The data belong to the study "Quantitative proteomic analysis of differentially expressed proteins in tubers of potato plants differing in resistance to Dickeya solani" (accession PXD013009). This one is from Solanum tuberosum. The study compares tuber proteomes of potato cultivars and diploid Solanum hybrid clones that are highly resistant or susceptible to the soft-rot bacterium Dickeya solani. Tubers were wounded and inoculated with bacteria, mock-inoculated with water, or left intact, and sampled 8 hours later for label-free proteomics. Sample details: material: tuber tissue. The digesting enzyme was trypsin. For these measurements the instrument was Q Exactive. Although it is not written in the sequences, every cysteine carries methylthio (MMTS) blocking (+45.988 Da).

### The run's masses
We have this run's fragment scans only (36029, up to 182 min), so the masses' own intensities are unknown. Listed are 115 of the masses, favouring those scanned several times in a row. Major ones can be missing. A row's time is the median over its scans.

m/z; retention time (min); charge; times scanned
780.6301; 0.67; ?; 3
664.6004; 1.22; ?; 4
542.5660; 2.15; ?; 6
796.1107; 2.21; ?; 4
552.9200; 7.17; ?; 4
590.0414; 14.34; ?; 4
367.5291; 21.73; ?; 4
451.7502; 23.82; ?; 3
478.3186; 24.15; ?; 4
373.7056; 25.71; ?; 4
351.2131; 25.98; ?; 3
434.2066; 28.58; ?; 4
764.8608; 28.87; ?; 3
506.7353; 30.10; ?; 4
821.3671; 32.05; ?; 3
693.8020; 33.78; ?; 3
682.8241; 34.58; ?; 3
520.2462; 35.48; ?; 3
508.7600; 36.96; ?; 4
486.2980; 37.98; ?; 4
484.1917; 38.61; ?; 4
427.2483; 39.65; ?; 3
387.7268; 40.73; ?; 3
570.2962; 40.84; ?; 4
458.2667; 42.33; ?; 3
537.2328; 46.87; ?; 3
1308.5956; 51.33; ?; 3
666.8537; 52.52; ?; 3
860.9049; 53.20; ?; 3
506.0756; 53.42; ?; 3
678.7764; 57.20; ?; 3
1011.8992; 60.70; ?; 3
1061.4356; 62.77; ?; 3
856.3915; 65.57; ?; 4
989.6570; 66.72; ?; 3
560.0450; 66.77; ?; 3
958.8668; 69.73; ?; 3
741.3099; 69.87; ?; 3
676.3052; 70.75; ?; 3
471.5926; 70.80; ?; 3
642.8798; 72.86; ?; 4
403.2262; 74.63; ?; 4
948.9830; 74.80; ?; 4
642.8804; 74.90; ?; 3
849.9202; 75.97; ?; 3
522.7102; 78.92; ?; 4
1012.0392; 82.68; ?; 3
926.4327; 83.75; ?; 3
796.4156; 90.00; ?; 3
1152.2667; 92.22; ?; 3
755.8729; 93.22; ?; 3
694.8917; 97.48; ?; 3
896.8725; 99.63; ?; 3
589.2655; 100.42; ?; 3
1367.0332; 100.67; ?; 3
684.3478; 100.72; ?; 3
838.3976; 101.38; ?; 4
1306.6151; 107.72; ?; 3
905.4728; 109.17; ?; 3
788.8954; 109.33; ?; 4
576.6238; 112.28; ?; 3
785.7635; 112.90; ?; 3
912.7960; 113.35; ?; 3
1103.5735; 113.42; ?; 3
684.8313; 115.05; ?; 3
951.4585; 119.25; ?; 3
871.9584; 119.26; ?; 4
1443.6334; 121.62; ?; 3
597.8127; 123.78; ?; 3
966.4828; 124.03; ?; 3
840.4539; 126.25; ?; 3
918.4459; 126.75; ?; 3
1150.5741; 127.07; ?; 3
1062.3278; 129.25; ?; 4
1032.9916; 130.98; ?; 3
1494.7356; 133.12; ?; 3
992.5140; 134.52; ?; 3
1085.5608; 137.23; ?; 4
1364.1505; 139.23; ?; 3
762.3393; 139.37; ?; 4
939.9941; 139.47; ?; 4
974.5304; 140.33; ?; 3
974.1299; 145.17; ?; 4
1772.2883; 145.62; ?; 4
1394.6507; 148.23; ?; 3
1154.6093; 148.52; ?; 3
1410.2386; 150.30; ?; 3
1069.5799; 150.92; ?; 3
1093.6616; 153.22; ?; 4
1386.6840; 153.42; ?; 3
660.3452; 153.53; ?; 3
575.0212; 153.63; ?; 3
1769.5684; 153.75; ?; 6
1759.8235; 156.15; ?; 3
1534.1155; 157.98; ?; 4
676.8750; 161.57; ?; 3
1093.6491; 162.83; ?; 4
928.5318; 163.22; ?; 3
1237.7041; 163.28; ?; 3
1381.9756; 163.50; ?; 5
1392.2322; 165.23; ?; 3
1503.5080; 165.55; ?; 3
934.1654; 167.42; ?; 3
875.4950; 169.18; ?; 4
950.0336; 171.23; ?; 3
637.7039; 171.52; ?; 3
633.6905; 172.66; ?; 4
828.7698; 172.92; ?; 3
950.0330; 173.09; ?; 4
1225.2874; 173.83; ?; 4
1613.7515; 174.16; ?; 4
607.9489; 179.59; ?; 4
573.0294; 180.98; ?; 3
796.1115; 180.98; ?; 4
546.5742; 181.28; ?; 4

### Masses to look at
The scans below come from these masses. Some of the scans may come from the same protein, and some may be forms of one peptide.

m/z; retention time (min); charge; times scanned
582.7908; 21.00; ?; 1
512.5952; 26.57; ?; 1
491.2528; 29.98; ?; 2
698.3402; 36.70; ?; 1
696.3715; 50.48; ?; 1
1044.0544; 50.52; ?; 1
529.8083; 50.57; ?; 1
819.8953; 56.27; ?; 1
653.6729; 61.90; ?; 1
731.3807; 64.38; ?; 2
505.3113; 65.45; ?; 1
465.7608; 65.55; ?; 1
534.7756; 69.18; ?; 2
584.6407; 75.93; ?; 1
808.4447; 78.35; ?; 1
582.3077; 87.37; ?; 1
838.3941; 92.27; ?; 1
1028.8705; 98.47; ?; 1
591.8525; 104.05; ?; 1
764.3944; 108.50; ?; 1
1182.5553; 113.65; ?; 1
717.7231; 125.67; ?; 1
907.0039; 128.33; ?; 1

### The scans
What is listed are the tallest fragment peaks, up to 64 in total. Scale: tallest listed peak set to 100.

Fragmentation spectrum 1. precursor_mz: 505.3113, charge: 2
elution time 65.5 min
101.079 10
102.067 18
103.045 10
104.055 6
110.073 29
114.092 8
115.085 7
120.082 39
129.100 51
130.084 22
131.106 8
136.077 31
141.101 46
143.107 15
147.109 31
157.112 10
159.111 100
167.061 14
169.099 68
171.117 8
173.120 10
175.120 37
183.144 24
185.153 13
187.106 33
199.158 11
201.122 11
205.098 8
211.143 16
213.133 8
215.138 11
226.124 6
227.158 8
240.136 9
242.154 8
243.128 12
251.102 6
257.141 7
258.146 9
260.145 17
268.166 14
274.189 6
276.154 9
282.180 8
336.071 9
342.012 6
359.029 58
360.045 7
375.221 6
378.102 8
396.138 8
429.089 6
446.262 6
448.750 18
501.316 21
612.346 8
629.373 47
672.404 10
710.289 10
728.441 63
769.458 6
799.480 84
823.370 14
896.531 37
Ions assigned:
  175.12 y1
  211.14 b2
  268.17 int(PAV)
  274.19 y2
  282.18 b3
  501.32 y4
  612.35 y5-NH3
  629.37 y5
  728.44 y6
  799.48 y7
  896.53 y8
Top candidate: IPAVQNLVR - 0.99
From: Uncharacterized protein (KY290_009201, A0ABQ7WAK7)

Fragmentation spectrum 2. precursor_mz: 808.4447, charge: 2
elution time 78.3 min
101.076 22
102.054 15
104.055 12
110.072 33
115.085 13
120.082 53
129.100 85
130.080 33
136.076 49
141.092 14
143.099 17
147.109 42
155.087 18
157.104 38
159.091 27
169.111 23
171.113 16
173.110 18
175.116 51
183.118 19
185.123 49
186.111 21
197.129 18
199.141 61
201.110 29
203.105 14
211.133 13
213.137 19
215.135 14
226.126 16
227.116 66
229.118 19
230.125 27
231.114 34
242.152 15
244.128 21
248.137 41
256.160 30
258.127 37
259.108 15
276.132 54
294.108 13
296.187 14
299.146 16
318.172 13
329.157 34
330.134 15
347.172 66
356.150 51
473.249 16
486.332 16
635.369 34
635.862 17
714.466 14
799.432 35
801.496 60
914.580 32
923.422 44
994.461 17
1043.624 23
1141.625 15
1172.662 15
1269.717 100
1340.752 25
Ions assigned:
  102.05 E immonium
  120.08 F immonium
  248.14 a2
  258.13 b2-H2O
  259.11 b2-NH3
  276.13 b2
  329.16 b3-H2O
  347.17 b3
  635.37 y11++
  714.47 y6
  799.43 precursor-H2O++
  801.50 y7
  914.58 y8
  1043.62 y9
  1172.66 y10
  1269.72 y11
  1340.75 y12
Top candidate: QFAPEEISAQVLRK - 0.99
From: Uncharacterized protein (KY290_009201, A0ABQ7WAK7)

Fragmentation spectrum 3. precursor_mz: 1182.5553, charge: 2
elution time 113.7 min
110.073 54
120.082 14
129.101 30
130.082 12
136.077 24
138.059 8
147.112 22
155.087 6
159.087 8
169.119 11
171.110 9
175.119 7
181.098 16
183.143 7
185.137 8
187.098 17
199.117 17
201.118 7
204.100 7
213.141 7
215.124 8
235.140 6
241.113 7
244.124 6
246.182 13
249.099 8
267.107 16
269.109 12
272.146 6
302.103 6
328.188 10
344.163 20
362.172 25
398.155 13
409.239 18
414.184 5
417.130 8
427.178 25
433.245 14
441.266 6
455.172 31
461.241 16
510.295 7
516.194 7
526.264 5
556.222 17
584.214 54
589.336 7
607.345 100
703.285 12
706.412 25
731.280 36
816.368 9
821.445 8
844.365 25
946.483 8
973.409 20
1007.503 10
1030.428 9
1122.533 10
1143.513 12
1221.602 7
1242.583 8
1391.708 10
Ions assigned:
  110.07 H immonium
  120.08 F immonium
  129.10 y1-H2O
  136.08 Y immonium
  147.11 y1
  241.11 int(MH-CO)
  246.18 y2
  249.10 int(HE-H2O)
  267.11 int(HE)
  269.11 int(MH)
  328.19 int(LVD)
  344.16 int(PTY-H2O)
  362.17 int(PTY)
  427.18 a4
  455.17 b4
  461.24 int(VPTY)
  510.30 y4
  556.22 a5
  584.21 b5
  589.34 y5-H2O
  607.35 y5
  703.29 a6
  706.41 y6
  731.28 b6
  816.37 a7
  821.45 y7
  844.37 b7
  973.41 b8
  1007.50 y9
  1030.43 b9
  1122.53 y10
  1143.51 b10
  1221.60 y11
  1242.58 b11
  1391.71 y13
Top candidate: GEMHEFLEGLVDADDVPTYVK - 0.99
From: a variant or close relative of Mitochondrial import inner membrane translocase subunit TIM50 (LOC102597482, M0ZS68)

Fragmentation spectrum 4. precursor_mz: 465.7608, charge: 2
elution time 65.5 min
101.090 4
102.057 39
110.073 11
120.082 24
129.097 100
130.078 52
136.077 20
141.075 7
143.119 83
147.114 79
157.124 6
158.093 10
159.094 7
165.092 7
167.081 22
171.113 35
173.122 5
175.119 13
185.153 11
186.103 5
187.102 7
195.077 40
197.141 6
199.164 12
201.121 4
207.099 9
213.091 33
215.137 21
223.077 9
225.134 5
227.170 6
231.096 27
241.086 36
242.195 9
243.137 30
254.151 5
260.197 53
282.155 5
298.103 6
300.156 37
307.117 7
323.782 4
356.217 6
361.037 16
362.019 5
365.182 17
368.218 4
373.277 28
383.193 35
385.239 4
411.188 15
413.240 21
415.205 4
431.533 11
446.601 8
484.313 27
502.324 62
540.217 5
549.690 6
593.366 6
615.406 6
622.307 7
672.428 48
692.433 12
Ions assigned:
  102.06 a1
  147.11 y1
  231.10 a2
  241.09 b2-H2O
  260.20 y2
  298.10 b3-H2O
  300.16 int(EGI)
  356.22 int(IEL)
  373.28 y3
  411.19 b4-H2O
  413.24 int(GIEL)
  484.31 y4-H2O
  502.32 y4
  615.41 y5
  672.43 y6
Top candidate: EEGIELLK - 0.95
From: Uncharacterized protein (KY290_009201, A0ABQ7WAK7)

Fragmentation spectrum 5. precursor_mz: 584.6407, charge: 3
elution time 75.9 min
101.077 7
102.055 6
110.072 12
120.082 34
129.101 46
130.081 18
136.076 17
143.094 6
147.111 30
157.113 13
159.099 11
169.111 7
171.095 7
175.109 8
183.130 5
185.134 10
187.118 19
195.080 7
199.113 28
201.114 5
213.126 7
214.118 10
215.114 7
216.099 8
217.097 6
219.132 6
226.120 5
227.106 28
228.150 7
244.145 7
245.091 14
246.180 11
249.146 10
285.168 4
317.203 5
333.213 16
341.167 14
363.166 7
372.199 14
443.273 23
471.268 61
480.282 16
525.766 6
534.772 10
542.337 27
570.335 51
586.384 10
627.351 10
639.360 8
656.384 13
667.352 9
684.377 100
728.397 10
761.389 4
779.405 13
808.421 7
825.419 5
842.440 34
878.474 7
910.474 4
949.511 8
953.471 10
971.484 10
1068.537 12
Ions assigned:
  102.06 E immonium
  120.08 F immonium
  129.10 y1-H2O
  147.11 y1
  214.12 int(VN)
  216.10 int(QS)
  246.18 y2
  285.17 b2
  333.21 y3
  363.17 int(NTF)
  372.20 b3
  443.27 a4
  471.27 b4
  480.28 y4
  525.77 y9-H2O++
  534.77 y9++
  542.34 a5
  570.34 b5
  627.35 y5
  656.38 a6
  667.35 b6-NH3
  684.38 b6
  728.40 y6
  825.42 y7-NH3
  842.44 y7
  910.47 b8
  953.47 y8-H2O
  971.48 y8
  1068.54 y9
Top candidate: RQSVVNPENTFFSVK - 0.99
From: Uncharacterized protein (KY290_009201, A0ABQ7WAK7)

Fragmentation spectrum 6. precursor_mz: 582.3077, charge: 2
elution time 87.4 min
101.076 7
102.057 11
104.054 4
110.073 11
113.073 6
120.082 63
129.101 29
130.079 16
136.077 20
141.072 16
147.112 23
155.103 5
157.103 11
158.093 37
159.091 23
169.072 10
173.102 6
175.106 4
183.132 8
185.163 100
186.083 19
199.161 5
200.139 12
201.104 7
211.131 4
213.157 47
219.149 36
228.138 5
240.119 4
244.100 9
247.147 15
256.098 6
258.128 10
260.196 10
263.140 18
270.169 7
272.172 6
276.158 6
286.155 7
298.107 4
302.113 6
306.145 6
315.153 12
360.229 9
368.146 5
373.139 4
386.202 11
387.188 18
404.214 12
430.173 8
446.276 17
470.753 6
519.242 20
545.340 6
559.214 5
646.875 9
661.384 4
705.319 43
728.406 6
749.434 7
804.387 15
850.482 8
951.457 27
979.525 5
Ions assigned:
  120.08 F immonium
  129.10 y1-H2O
  147.11 y1
  159.09 W immonium
  185.16 a2
  213.16 b2
  276.16 y2
  286.16 int(VW)
  302.11 int(WD)
  360.23 b3
  386.20 y3-H2O
  387.19 y3-NH3
  404.21 y3
  430.17 int(WDQ)
  519.24 y4
  559.21 int(WDQE)
  705.32 y5
  804.39 y6
  951.46 y7
Top candidate: LVFVWDQEK - 0.99
From: Mitochondrial import inner membrane translocase subunit TIM50 (LOC102597482, M0ZS68)

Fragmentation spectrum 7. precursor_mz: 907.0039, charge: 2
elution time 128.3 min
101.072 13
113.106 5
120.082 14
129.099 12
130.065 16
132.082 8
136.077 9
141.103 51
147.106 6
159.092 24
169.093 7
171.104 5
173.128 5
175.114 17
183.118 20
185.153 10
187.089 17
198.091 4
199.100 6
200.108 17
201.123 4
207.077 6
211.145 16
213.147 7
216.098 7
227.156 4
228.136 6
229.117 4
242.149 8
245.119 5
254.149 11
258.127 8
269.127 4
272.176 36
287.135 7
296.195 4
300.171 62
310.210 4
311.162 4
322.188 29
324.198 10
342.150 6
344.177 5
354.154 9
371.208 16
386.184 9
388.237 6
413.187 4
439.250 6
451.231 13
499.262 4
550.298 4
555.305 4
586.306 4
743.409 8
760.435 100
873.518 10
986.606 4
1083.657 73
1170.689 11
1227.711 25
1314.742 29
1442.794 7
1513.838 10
Ions assigned:
  101.07 Q immonium
  120.08 F immonium
  159.09 W immonium
  201.12 int(VE-CO)
  211.15 int(PL)
  216.10 int(QS)
  229.12 int(VE)
  269.13 int(AQS-H2O)
  272.18 a2
  287.14 int(AQS)
  300.17 b2
  310.21 int(PLV)
  322.19 y2
  371.21 b3
  386.18 int(WAQ)
  451.23 y3
  499.26 b4
  550.30 y4
  743.41 y6-NH3
  760.44 y6
  873.52 y7
  986.61 y8
  1083.66 y9
  1170.69 y10
  1227.71 y11
  1314.74 y12
  1442.79 y13
  1513.84 y14
Top candidate: LWAQSGSPLIPLVEFR - 0.99
From: UspA domain-containing protein (KY290_035662, A0ABQ7TQT3)

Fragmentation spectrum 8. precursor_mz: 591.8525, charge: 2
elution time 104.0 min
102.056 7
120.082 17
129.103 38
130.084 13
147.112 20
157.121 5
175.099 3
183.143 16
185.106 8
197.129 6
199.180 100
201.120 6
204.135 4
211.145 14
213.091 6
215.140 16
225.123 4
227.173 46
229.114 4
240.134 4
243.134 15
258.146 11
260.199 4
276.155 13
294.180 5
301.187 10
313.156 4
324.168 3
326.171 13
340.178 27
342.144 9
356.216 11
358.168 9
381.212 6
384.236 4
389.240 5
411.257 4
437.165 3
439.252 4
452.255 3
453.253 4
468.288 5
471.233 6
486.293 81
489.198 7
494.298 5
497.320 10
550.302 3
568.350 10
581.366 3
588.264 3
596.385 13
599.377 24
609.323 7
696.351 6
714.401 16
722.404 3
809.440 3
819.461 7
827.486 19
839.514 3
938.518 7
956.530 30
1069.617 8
Ions assigned:
  102.06 E immonium
  129.10 y1-H2O
  130.08 y1-NH3
  147.11 y1
  199.18 a2
  211.15 int(LP)
  215.14 int(LE-CO)
  225.12 int(LE-H2O)
  227.17 b2
  243.13 int(LE)
  258.15 y2-H2O
  276.16 y2
  326.17 int(DLP)
  356.22 b3
  389.24 y3
  439.25 int(LDLP)
  486.29 y4
  581.37 y5-H2O
  599.38 y5
  714.40 y6
  827.49 y7
  938.52 y8-H2O
  956.53 y8
  1069.62 y9
Top candidate: ILELDLPLEK - 0.99
From: Mitochondrial import inner membrane translocase subunit TIM50 (LOC102597482, M0ZS68)

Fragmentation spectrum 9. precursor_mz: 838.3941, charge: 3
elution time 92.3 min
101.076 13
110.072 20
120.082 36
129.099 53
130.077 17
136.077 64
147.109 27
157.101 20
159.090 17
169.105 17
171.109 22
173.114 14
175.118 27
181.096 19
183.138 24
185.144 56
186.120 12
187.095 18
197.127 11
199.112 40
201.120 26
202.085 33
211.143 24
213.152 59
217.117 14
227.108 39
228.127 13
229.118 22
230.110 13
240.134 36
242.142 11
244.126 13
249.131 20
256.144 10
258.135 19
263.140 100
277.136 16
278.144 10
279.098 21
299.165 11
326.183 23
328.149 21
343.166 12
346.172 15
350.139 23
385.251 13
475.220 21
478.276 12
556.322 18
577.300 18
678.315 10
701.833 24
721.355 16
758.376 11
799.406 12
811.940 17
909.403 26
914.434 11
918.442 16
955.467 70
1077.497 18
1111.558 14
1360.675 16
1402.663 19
Ions assigned:
  110.07 H immonium
  120.08 F immonium
  136.08 Y immonium
  240.13 b3-H2O
  475.22 int(PTFE)
  577.30 y5
  678.32 b7
  721.36 y7
  918.44 y17++
  955.47 y9
  1111.56 y11
Top candidate: GSIYDAAPTFESYGVPHGSADLMK - 0.60
From: Calcineurin-like phosphoesterase domain-containing protein (KY290_035852, A0ABQ7TSM8), if the peptide is right

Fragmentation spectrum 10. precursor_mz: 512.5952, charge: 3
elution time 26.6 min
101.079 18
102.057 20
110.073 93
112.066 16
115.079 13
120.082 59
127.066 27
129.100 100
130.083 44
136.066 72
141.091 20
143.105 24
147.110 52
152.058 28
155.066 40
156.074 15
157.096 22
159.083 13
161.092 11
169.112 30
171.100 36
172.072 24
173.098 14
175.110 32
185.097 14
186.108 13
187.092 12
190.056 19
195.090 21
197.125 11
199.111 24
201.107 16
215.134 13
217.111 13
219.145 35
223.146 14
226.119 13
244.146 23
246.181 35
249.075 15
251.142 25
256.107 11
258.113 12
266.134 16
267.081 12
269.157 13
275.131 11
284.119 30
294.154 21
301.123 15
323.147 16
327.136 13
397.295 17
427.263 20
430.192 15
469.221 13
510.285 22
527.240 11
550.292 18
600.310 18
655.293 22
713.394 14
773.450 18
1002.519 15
Ions assigned:
  110.07 H immonium
  120.08 F immonium
  195.09 b2
  323.15 b3
  527.24 b5
  600.31 y5
  655.29 b6
  713.39 y6
Top candidate: GHQFGQPAITNTHK - 0.85
From: Mitochondrial import inner membrane translocase subunit TIM50 (LOC102597482, M0ZS68)

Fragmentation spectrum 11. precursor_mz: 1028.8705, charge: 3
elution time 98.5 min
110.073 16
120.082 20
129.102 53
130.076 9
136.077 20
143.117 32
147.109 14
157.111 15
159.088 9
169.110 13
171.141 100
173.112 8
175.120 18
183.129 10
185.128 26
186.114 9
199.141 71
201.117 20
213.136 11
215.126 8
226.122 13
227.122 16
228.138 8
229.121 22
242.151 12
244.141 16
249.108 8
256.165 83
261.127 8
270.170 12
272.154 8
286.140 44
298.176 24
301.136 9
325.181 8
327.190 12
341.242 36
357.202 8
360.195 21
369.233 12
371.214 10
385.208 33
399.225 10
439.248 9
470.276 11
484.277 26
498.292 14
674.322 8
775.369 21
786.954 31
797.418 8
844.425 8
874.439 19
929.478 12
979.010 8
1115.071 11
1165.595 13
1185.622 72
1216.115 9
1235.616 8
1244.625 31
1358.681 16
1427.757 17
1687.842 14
Ions assigned:
  175.12 y1
  242.15 int(AVA)
  256.17 b3
  286.14 int(GID)
  360.20 y3
  385.21 int(VGID)
  399.23 int(GIDL)
  484.28 b5
  674.32 y6
  775.37 y7
  844.43 y16++
  874.44 y8
  929.48 y18++
  979.01 y19++
  1115.07 y22++
  1165.60 y23++
  1185.62 y11
  1216.12 y24++
  1235.62 y25-H2O++
  1244.63 y25++
  1358.68 y27++
  1427.76 y14
  1687.84 y16
Top candidate: VVGIDLGTTNSAVAVMEGGKPTIVTNAEGQR - 0.99
From: Uncharacterized protein (KY290_009201, A0ABQ7WAK7)

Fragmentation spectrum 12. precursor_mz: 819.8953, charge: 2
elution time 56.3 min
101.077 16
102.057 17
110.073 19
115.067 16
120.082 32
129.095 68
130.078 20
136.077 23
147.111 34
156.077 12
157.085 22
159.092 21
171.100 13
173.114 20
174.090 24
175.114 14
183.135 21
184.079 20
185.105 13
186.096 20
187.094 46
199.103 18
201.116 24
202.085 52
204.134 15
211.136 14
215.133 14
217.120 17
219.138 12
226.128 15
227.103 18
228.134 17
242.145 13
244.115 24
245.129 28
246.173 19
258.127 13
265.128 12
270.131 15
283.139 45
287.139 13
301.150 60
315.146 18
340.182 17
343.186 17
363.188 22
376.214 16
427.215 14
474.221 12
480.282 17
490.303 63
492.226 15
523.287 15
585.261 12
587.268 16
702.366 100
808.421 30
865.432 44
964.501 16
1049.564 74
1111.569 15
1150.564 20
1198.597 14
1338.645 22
Ions assigned:
  102.06 E immonium
  136.08 Y immonium
  147.11 y1
  174.09 a2
  202.09 b2
  283.14 b3-H2O
  301.15 b3
  363.19 y3
  474.22 y4-H2O
  492.23 y4
  702.37 y6
  865.43 y7
  964.50 y8
  1150.56 y10
  1338.65 y12
Top candidate: NSVSTGEVYPLESEK - 0.99
From: Aconitase A/isopropylmalate dehydratase small subunit swivel domain-containing protein (KY290_028319, A0ABQ7UHK3)

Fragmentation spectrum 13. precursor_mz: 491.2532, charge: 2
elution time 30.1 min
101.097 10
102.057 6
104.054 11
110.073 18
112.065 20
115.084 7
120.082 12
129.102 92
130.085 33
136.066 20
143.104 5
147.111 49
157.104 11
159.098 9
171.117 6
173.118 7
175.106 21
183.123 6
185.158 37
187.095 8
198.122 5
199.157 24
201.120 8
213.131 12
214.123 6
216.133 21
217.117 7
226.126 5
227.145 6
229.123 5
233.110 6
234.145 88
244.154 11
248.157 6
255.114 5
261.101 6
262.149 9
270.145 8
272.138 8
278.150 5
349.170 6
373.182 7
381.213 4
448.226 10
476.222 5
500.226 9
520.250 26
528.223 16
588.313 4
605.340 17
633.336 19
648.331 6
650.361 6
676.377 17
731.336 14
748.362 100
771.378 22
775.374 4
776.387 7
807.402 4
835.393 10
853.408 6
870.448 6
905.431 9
Ions assigned:
  120.08 F immonium
  129.10 y1-H2O
  130.09 y1-NH3
  147.11 y1
  216.13 y2-H2O
  217.12 y2-NH3
  234.15 y2
  272.14 b2
  349.17 y3
  373.18 b3
  520.25 b4
  605.34 a5
  633.34 b5
  731.34 b6-NH3
  748.36 b6
  807.40 a7
  835.39 b7
Top candidate: RDTFLDSK - 0.99
From: Mitochondrial import inner membrane translocase subunit TIM50 (LOC102597482, M0ZS68)

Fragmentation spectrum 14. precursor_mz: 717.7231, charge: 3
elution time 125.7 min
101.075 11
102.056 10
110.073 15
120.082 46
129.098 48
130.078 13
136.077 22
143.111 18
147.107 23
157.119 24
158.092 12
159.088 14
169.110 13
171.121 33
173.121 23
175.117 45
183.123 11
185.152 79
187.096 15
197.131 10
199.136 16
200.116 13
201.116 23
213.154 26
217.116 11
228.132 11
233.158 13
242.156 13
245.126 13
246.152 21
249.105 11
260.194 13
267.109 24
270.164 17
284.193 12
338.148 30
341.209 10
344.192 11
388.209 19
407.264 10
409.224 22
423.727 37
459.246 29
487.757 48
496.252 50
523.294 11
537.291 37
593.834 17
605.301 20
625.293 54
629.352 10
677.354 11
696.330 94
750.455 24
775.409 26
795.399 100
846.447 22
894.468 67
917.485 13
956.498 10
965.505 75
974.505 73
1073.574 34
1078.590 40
Ions assigned:
  102.06 a1
  110.07 H immonium
  136.08 Y immonium
  158.09 y1-NH3
  175.12 y1
  197.13 int(PV)
  267.11 b2
  338.15 b3
  388.21 b8++
  409.22 y3
  423.73 b9++
  459.25 b10++
  487.76 b11++
  496.25 y4
  537.29 b12++
  593.83 b13++
  605.30 b6
  625.29 y5
  629.35 b14++
  696.33 y6
  775.41 b8
  795.40 y7
  846.45 b9
  894.47 y8
  917.49 b10
  956.50 b11-H2O
  965.51 y9
  974.51 b11
  1073.57 b12
  1078.59 y10
Top candidate: EHAPVALGAAGVLAVVAESYAR - 0.99
From: Aconitase A/isopropylmalate dehydratase small subunit swivel domain-containing protein (KY290_028319, A0ABQ7UHK3)

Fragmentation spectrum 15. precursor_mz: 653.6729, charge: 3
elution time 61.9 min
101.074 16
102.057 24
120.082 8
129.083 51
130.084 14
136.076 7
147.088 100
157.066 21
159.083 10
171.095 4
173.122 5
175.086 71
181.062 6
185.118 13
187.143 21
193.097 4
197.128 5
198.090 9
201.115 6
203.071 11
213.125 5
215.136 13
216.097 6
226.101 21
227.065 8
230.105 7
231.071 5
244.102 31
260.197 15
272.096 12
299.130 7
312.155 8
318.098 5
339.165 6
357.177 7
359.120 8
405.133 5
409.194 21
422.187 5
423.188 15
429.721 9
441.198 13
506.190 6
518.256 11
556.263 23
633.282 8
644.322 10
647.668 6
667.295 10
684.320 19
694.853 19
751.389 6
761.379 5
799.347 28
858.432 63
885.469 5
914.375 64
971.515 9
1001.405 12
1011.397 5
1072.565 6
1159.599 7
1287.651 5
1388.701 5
Ions assigned:
  216.10 a2
  227.07 b2-NH3
  339.17 b3-H2O
  357.18 b3
  429.72 y7++
  441.20 b4-NH3
  518.26 y4
  633.28 y5
  647.67 precursor-H2O+++
  684.32 int(PKDEVD)
  694.85 y13++
  751.39 y14++
  761.38 y6
  858.43 y7
  971.52 y8
  1072.57 y9
  1159.60 y10
  1287.65 y12
  1388.70 y13
Top candidate: QDITITGASTLPKDEVDR - 0.99
From: Uncharacterized protein (KY290_009201, A0ABQ7WAK7)

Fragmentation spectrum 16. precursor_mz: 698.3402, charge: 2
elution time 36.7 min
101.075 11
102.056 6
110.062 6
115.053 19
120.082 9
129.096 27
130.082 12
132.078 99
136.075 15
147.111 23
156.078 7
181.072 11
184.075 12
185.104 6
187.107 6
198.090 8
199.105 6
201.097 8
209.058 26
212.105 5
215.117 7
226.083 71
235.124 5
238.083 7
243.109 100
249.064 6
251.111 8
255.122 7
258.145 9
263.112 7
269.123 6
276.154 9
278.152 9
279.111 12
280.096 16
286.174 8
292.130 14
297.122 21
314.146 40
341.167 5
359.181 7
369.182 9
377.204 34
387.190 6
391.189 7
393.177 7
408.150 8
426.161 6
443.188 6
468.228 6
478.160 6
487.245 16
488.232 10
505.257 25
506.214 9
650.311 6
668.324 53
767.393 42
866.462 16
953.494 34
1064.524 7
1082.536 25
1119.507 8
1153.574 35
Ions assigned:
  102.06 E immonium
  136.08 Y immonium
  147.11 y1
  187.11 int(SV)
  215.12 a2
  226.08 b2-NH3
  243.11 b2
  258.15 y2-H2O
  276.15 y2
  286.17 int(SVV)
  292.13 int(YQ)
  297.12 b3-NH3
  314.15 b3
  377.20 y3
  387.19 int(AESV)
  393.18 int(YQT)
  426.16 b4-NH3
  443.19 b4
  488.23 y4-NH3
  505.26 y4
  650.31 y5-H2O
  668.32 y5
  767.39 y6
  866.46 y7
  953.49 y8
  1064.52 y9-H2O
  1082.54 y9
  1153.57 y10
Top candidate: NQAESVVYQTEK - 0.99
From: Uncharacterized protein (KY290_009201, A0ABQ7WAK7)

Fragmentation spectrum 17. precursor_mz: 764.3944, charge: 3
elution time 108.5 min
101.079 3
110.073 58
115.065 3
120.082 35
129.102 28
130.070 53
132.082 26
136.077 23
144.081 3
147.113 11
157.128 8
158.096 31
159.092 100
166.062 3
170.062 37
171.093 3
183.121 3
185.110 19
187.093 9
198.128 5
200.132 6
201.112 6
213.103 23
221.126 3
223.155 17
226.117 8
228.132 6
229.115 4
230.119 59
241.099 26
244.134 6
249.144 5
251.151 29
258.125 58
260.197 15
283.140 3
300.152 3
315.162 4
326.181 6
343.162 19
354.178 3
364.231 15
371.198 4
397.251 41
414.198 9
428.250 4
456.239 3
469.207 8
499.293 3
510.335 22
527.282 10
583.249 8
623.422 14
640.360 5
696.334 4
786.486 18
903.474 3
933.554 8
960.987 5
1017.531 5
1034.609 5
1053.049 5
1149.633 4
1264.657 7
Ions assigned:
  110.07 H immonium
  120.08 F immonium
  129.10 y1-H2O
  136.08 Y immonium
  147.11 y1
  159.09 W immonium
  223.16 int(IH-CO)
  251.15 int(IH)
  258.13 b2
  260.20 y2
  343.16 int(IDN)
  364.23 int(IIH)
  414.20 int(AIDN)
  428.25 int(LADK)
  510.34 y4
  583.25 b5-NH3
  623.42 y5
  696.33 b6-NH3
  786.49 y6
  903.47 y15++
  933.55 y7
  960.99 y16++
  1017.53 y17++
  1034.61 y8
  1053.05 y18++
  1149.63 y9
  1264.66 y10
Top candidate: WAIDNLADKDDTFYIIHIK - 0.99
From: UspA domain-containing protein (KY290_035662, A0ABQ7TQT3)

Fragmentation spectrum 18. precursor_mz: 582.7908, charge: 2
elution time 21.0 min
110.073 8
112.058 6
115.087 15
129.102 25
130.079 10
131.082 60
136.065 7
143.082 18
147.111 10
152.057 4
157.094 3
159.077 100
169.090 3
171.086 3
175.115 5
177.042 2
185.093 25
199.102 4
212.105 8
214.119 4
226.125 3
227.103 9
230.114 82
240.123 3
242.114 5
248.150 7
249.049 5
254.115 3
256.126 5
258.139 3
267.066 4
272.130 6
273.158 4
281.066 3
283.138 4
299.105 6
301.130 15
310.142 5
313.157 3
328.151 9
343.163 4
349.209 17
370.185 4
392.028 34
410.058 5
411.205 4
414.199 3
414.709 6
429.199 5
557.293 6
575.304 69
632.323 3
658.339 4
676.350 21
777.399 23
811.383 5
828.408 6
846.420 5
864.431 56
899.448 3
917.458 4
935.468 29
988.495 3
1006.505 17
Ions assigned:
  115.09 int(AA-CO)
  129.10 y1-H2O
  131.08 a2
  143.08 int(AA)
  147.11 y1
  159.08 b2
  212.11 b3-H2O
  214.12 int(AAA)
  227.10 int(PE)
  230.11 b3
  283.14 b4-H2O
  310.14 int(TPE-H2O)
  328.15 int(TPE)
  349.21 y3
  429.20 int(TTPE)
  557.29 y5-H2O
  575.30 y5
  658.34 y6-H2O
  676.35 y6
  777.40 y7
  846.42 y8-H2O
  864.43 y8
  917.46 y9-H2O
  935.47 y9
  988.50 y10-H2O
  1006.51 y10
Top candidate: SAAASTTPETTK - 0.99
From: Aconitase A/isopropylmalate dehydratase small subunit swivel domain-containing protein (KY290_028319, A0ABQ7UHK3)

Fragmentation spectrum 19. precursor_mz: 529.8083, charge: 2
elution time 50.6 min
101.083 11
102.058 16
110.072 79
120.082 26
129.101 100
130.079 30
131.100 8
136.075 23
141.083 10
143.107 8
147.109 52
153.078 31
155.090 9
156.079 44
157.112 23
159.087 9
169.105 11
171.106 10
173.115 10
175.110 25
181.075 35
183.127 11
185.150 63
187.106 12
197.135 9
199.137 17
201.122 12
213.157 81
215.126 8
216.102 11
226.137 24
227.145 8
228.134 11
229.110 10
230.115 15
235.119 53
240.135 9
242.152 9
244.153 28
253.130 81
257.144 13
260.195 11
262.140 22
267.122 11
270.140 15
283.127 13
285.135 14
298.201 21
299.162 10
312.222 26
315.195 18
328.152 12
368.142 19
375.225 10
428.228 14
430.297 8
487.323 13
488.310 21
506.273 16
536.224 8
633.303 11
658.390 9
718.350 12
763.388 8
Ions assigned:
  129.10 y1-H2O
  240.14 b2-H2O
  260.20 y2
  270.14 b5-H2O++
Top candidate: KEEGIELLK - 0.30 / SLQELLLDK - 0.05
From: Uncharacterized protein (KY290_009201, A0ABQ7WAK7), if the peptide is right

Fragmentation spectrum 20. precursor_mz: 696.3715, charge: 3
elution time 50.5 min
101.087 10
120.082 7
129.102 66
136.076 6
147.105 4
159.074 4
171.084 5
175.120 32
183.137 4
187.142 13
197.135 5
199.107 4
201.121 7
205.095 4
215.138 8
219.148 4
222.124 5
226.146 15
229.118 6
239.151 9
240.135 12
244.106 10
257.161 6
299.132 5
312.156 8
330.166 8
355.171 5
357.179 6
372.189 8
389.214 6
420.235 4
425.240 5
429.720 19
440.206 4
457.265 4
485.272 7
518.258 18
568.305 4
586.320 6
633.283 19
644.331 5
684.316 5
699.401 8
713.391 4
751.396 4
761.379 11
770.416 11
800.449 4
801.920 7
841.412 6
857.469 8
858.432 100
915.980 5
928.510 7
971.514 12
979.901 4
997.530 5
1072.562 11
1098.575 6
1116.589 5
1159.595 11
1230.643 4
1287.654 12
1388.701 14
Relative to scan 15, this peptide measures about 128.10 Da heavier. The peaks in common include that scan's y7, y7++, y8, y9, y10, y12, y13 and y14++. Shifted by that mass: scan 15's b3 to 485.27 (b4 here).
Ions assigned:
  175.12 y1
  187.14 int(IT-CO)
  201.12 int(DI-CO)
  215.14 int(IT)
  229.12 int(DI)
  239.15 b2-H2O
  240.14 b2-NH3
  257.16 b2
  312.16 int(DIT-H2O)
  330.17 int(DIT)
  357.18 int(QDI)
  372.19 b3
  389.21 y3
  420.24 b8-H2O++
  429.72 y7++
  485.27 b4
  518.26 y4
  568.31 b5-H2O
  586.32 b5
  633.28 y5
  644.33 y12++
  684.32 int(PKDEVD)
  699.40 b6
  751.40 y14++
  761.38 y6
  800.45 b7
  801.92 y15++
  841.41 y7-NH3
  857.47 b8
  858.43 y7
  915.98 y17++
  928.51 b9
  971.51 y8
  997.53 b10-H2O
  1072.56 y9
  1098.58 b11-H2O
  1116.59 b11
  1159.60 y10
  1230.64 y11
  1287.65 y12
  1388.70 y13
Top candidate: KQDITITGASTLPKDEVDR - 0.99
From: Uncharacterized protein (KY290_009201, A0ABQ7WAK7)

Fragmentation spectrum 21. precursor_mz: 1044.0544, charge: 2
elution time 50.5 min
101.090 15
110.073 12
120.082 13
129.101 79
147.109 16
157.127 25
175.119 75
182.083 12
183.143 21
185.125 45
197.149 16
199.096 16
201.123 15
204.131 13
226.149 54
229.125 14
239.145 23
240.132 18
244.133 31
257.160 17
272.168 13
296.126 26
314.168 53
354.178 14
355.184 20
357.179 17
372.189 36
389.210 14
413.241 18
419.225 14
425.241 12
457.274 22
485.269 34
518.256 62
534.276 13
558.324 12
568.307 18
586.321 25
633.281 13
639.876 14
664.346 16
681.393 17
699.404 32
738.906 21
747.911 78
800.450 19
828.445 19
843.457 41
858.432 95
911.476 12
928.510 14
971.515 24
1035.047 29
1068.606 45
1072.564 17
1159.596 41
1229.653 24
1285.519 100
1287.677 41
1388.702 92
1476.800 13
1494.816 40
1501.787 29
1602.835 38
Same neutral mass as scan 20, in a different charge state and at about the same time. The peaks in common include that scan's y3, y4, y5, y7, y8, y9, y10 and y13.
Ions assigned:
  175.12 y1
  240.13 b2-NH3
  257.16 b2
  354.18 b3-H2O
  357.18 int(QDI)
  372.19 b3
  389.21 y3
  457.27 a4
  485.27 b4
  518.26 y4
  558.32 a5
  568.31 b5-H2O
  586.32 b5
  633.28 y5
  681.39 b6-H2O
  699.40 b6
  800.45 b7
  858.43 y7
  911.48 b9-NH3
  928.51 b9
  971.52 y8
  1035.05 precursor-H2O++
  1072.56 y9
  1159.60 y10
  1388.70 y13
  1501.79 y14
  1602.84 y15
Top candidate: KQDITITGASTLPKDEVDR - 0.99
From: Uncharacterized protein (KY290_009201, A0ABQ7WAK7)

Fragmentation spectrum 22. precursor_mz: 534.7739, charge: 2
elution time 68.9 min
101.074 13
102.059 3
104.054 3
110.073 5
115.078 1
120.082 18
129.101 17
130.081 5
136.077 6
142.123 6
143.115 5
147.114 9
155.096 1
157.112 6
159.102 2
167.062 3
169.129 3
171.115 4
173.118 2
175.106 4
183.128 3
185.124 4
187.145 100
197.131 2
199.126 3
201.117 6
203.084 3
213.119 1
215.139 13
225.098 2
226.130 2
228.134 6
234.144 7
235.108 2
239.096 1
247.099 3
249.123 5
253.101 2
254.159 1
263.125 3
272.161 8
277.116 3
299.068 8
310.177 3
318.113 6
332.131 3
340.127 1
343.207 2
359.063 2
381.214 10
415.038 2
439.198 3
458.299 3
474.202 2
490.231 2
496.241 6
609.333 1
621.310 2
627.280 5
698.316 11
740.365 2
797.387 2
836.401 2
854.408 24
Ions assigned:
  104.05 M immonium
  120.08 F immonium
  129.10 y1-H2O
  147.11 y1
  187.15 a2
  197.13 b2-H2O
  203.08 int(AM)
  215.14 b2
  228.13 int(GVA)
  234.14 y2
  235.11 int(FS)
  272.16 b3
  318.11 int(AMD)
  381.21 y3
  496.24 y4
  627.28 y5
  698.32 y6
  797.39 y7
  836.40 y8-H2O
  854.41 y8
Top candidate: TIGVAMDFSK - 0.99
From: UspA domain-containing protein (KY290_035662, A0ABQ7TQT3)

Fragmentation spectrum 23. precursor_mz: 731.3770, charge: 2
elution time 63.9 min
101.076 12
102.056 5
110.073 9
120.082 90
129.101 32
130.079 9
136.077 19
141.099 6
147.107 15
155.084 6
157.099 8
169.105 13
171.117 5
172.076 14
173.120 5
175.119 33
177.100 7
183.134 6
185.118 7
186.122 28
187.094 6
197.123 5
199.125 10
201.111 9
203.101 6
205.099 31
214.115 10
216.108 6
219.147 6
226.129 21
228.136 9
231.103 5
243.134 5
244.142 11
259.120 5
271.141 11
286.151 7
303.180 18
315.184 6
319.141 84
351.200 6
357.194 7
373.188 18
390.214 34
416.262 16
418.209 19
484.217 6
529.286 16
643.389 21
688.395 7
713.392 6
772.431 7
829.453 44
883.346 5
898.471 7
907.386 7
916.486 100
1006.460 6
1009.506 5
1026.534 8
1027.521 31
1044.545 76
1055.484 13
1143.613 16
Ions assigned:
  102.06 E immonium
  120.08 F immonium
  175.12 y1
  177.10 a2
  205.10 b2
  228.14 int(VQ)
  271.14 int(GNV)
  286.15 y2-NH3
  303.18 y2
  319.14 b3
  390.21 a4
  416.26 y3
  418.21 b4
  643.39 y5
  772.43 y6
  829.45 y7
  898.47 y8-H2O
  916.49 y8
  1026.53 y9-H2O
  1027.52 y9-NH3
  1044.55 y9
  1143.61 y10
Top candidate: FGNVQSGENLLQR - 0.99
From: PDZ domain-containing protein (KY290_030584, A0ABQ7U8D2)

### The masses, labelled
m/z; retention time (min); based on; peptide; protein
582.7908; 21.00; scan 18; SAAASTTPETTK; Aconitase A/isopropylmalate dehydratase small subunit swivel domain-containing protein (A0ABQ7UHK3)
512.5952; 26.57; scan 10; GHQFGQPAITNTHK; Mitochondrial import inner membrane translocase subunit TIM50 (M0ZS68)
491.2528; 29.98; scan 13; RDTFLDSK; Mitochondrial import inner membrane translocase subunit TIM50 (M0ZS68)
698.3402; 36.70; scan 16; NQAESVVYQTEK; Uncharacterized protein (A0ABQ7WAK7)
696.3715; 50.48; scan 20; KQDITITGASTLPKDEVDR; Uncharacterized protein (A0ABQ7WAK7)
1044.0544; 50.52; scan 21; KQDITITGASTLPKDEVDR; Uncharacterized protein (A0ABQ7WAK7)
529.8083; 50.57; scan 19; KEEGIELLK (only a guess); Uncharacterized protein (A0ABQ7WAK7), if the peptide is right
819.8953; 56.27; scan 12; NSVSTGEVYPLESEK; Aconitase A/isopropylmalate dehydratase small subunit swivel domain-containing protein (A0ABQ7UHK3)
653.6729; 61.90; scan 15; QDITITGASTLPKDEVDR; Uncharacterized protein (A0ABQ7WAK7)
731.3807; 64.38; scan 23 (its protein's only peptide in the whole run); FGNVQSGENLLQR; PDZ domain-containing protein (A0ABQ7U8D2) (rests on one peptide)
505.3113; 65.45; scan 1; IPAVQNLVR; Uncharacterized protein (A0ABQ7WAK7)
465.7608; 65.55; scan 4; EEGIELLK; Uncharacterized protein (A0ABQ7WAK7)
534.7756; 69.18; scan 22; TIGVAMDFSK; UspA domain-containing protein (A0ABQ7TQT3)
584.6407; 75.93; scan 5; RQSVVNPENTFFSVK; Uncharacterized protein (A0ABQ7WAK7)
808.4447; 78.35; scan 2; QFAPEEISAQVLRK; Uncharacterized protein (A0ABQ7WAK7)
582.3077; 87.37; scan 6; LVFVWDQEK; Mitochondrial import inner membrane translocase subunit TIM50 (M0ZS68)
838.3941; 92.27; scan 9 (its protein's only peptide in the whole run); GSIYDAAPTFESYGVPHGSADLMK (uncertain); Calcineurin-like phosphoesterase domain-containing protein (A0ABQ7TSM8), if the peptide is right (rests on one peptide)
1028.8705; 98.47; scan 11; VVGIDLGTTNSAVAVMEGGKPTIVTNAEGQR; Uncharacterized protein (A0ABQ7WAK7)
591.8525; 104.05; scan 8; ILELDLPLEK; Mitochondrial import inner membrane translocase subunit TIM50 (M0ZS68)
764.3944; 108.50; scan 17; WAIDNLADKDDTFYIIHIK; UspA domain-containing protein (A0ABQ7TQT3)
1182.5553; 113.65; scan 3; GEMHEFLEGLVDADDVPTYVK; a variant or close relative of Mitochondrial import inner membrane translocase subunit TIM50 (M0ZS68)
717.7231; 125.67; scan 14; EHAPVALGAAGVLAVVAESYAR; Aconitase A/isopropylmalate dehydratase small subunit swivel domain-containing protein (A0ABQ7UHK3)
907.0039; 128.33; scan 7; LWAQSGSPLIPLVEFR; UspA domain-containing protein (A0ABQ7TQT3)

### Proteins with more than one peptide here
- Scans 1, 2, 4, 5, 11, 15, 16, 20 and 21: 8 peptides of Uncharacterized protein (KY290_009201, A0ABQ7WAK7). These scans cover residues 57-87, 109-123, 162-175, 295-302, 394-402, 544-562 and 585-596 of its 696 residues. Scan 19 may belong here too.
- Scans 3, 6, 8, 10 and 13: 5 peptides of Mitochondrial import inner membrane translocase subunit TIM50 (LOC102597482, M0ZS68) or of its close relatives.
- Scans 7, 17 and 22: 3 peptides of UspA domain-containing protein (KY290_035662, A0ABQ7TQT3). These scans cover residues 6-15, 23-41 and 52-67 of its 164 residues.
- Scans 12, 14 and 18: 3 peptides of Aconitase A/isopropylmalate dehydratase small subunit swivel domain-containing protein (KY290_028319, A0ABQ7UHK3). These scans cover residues 61-72, 154-175 and 180-194 of its 256 residues.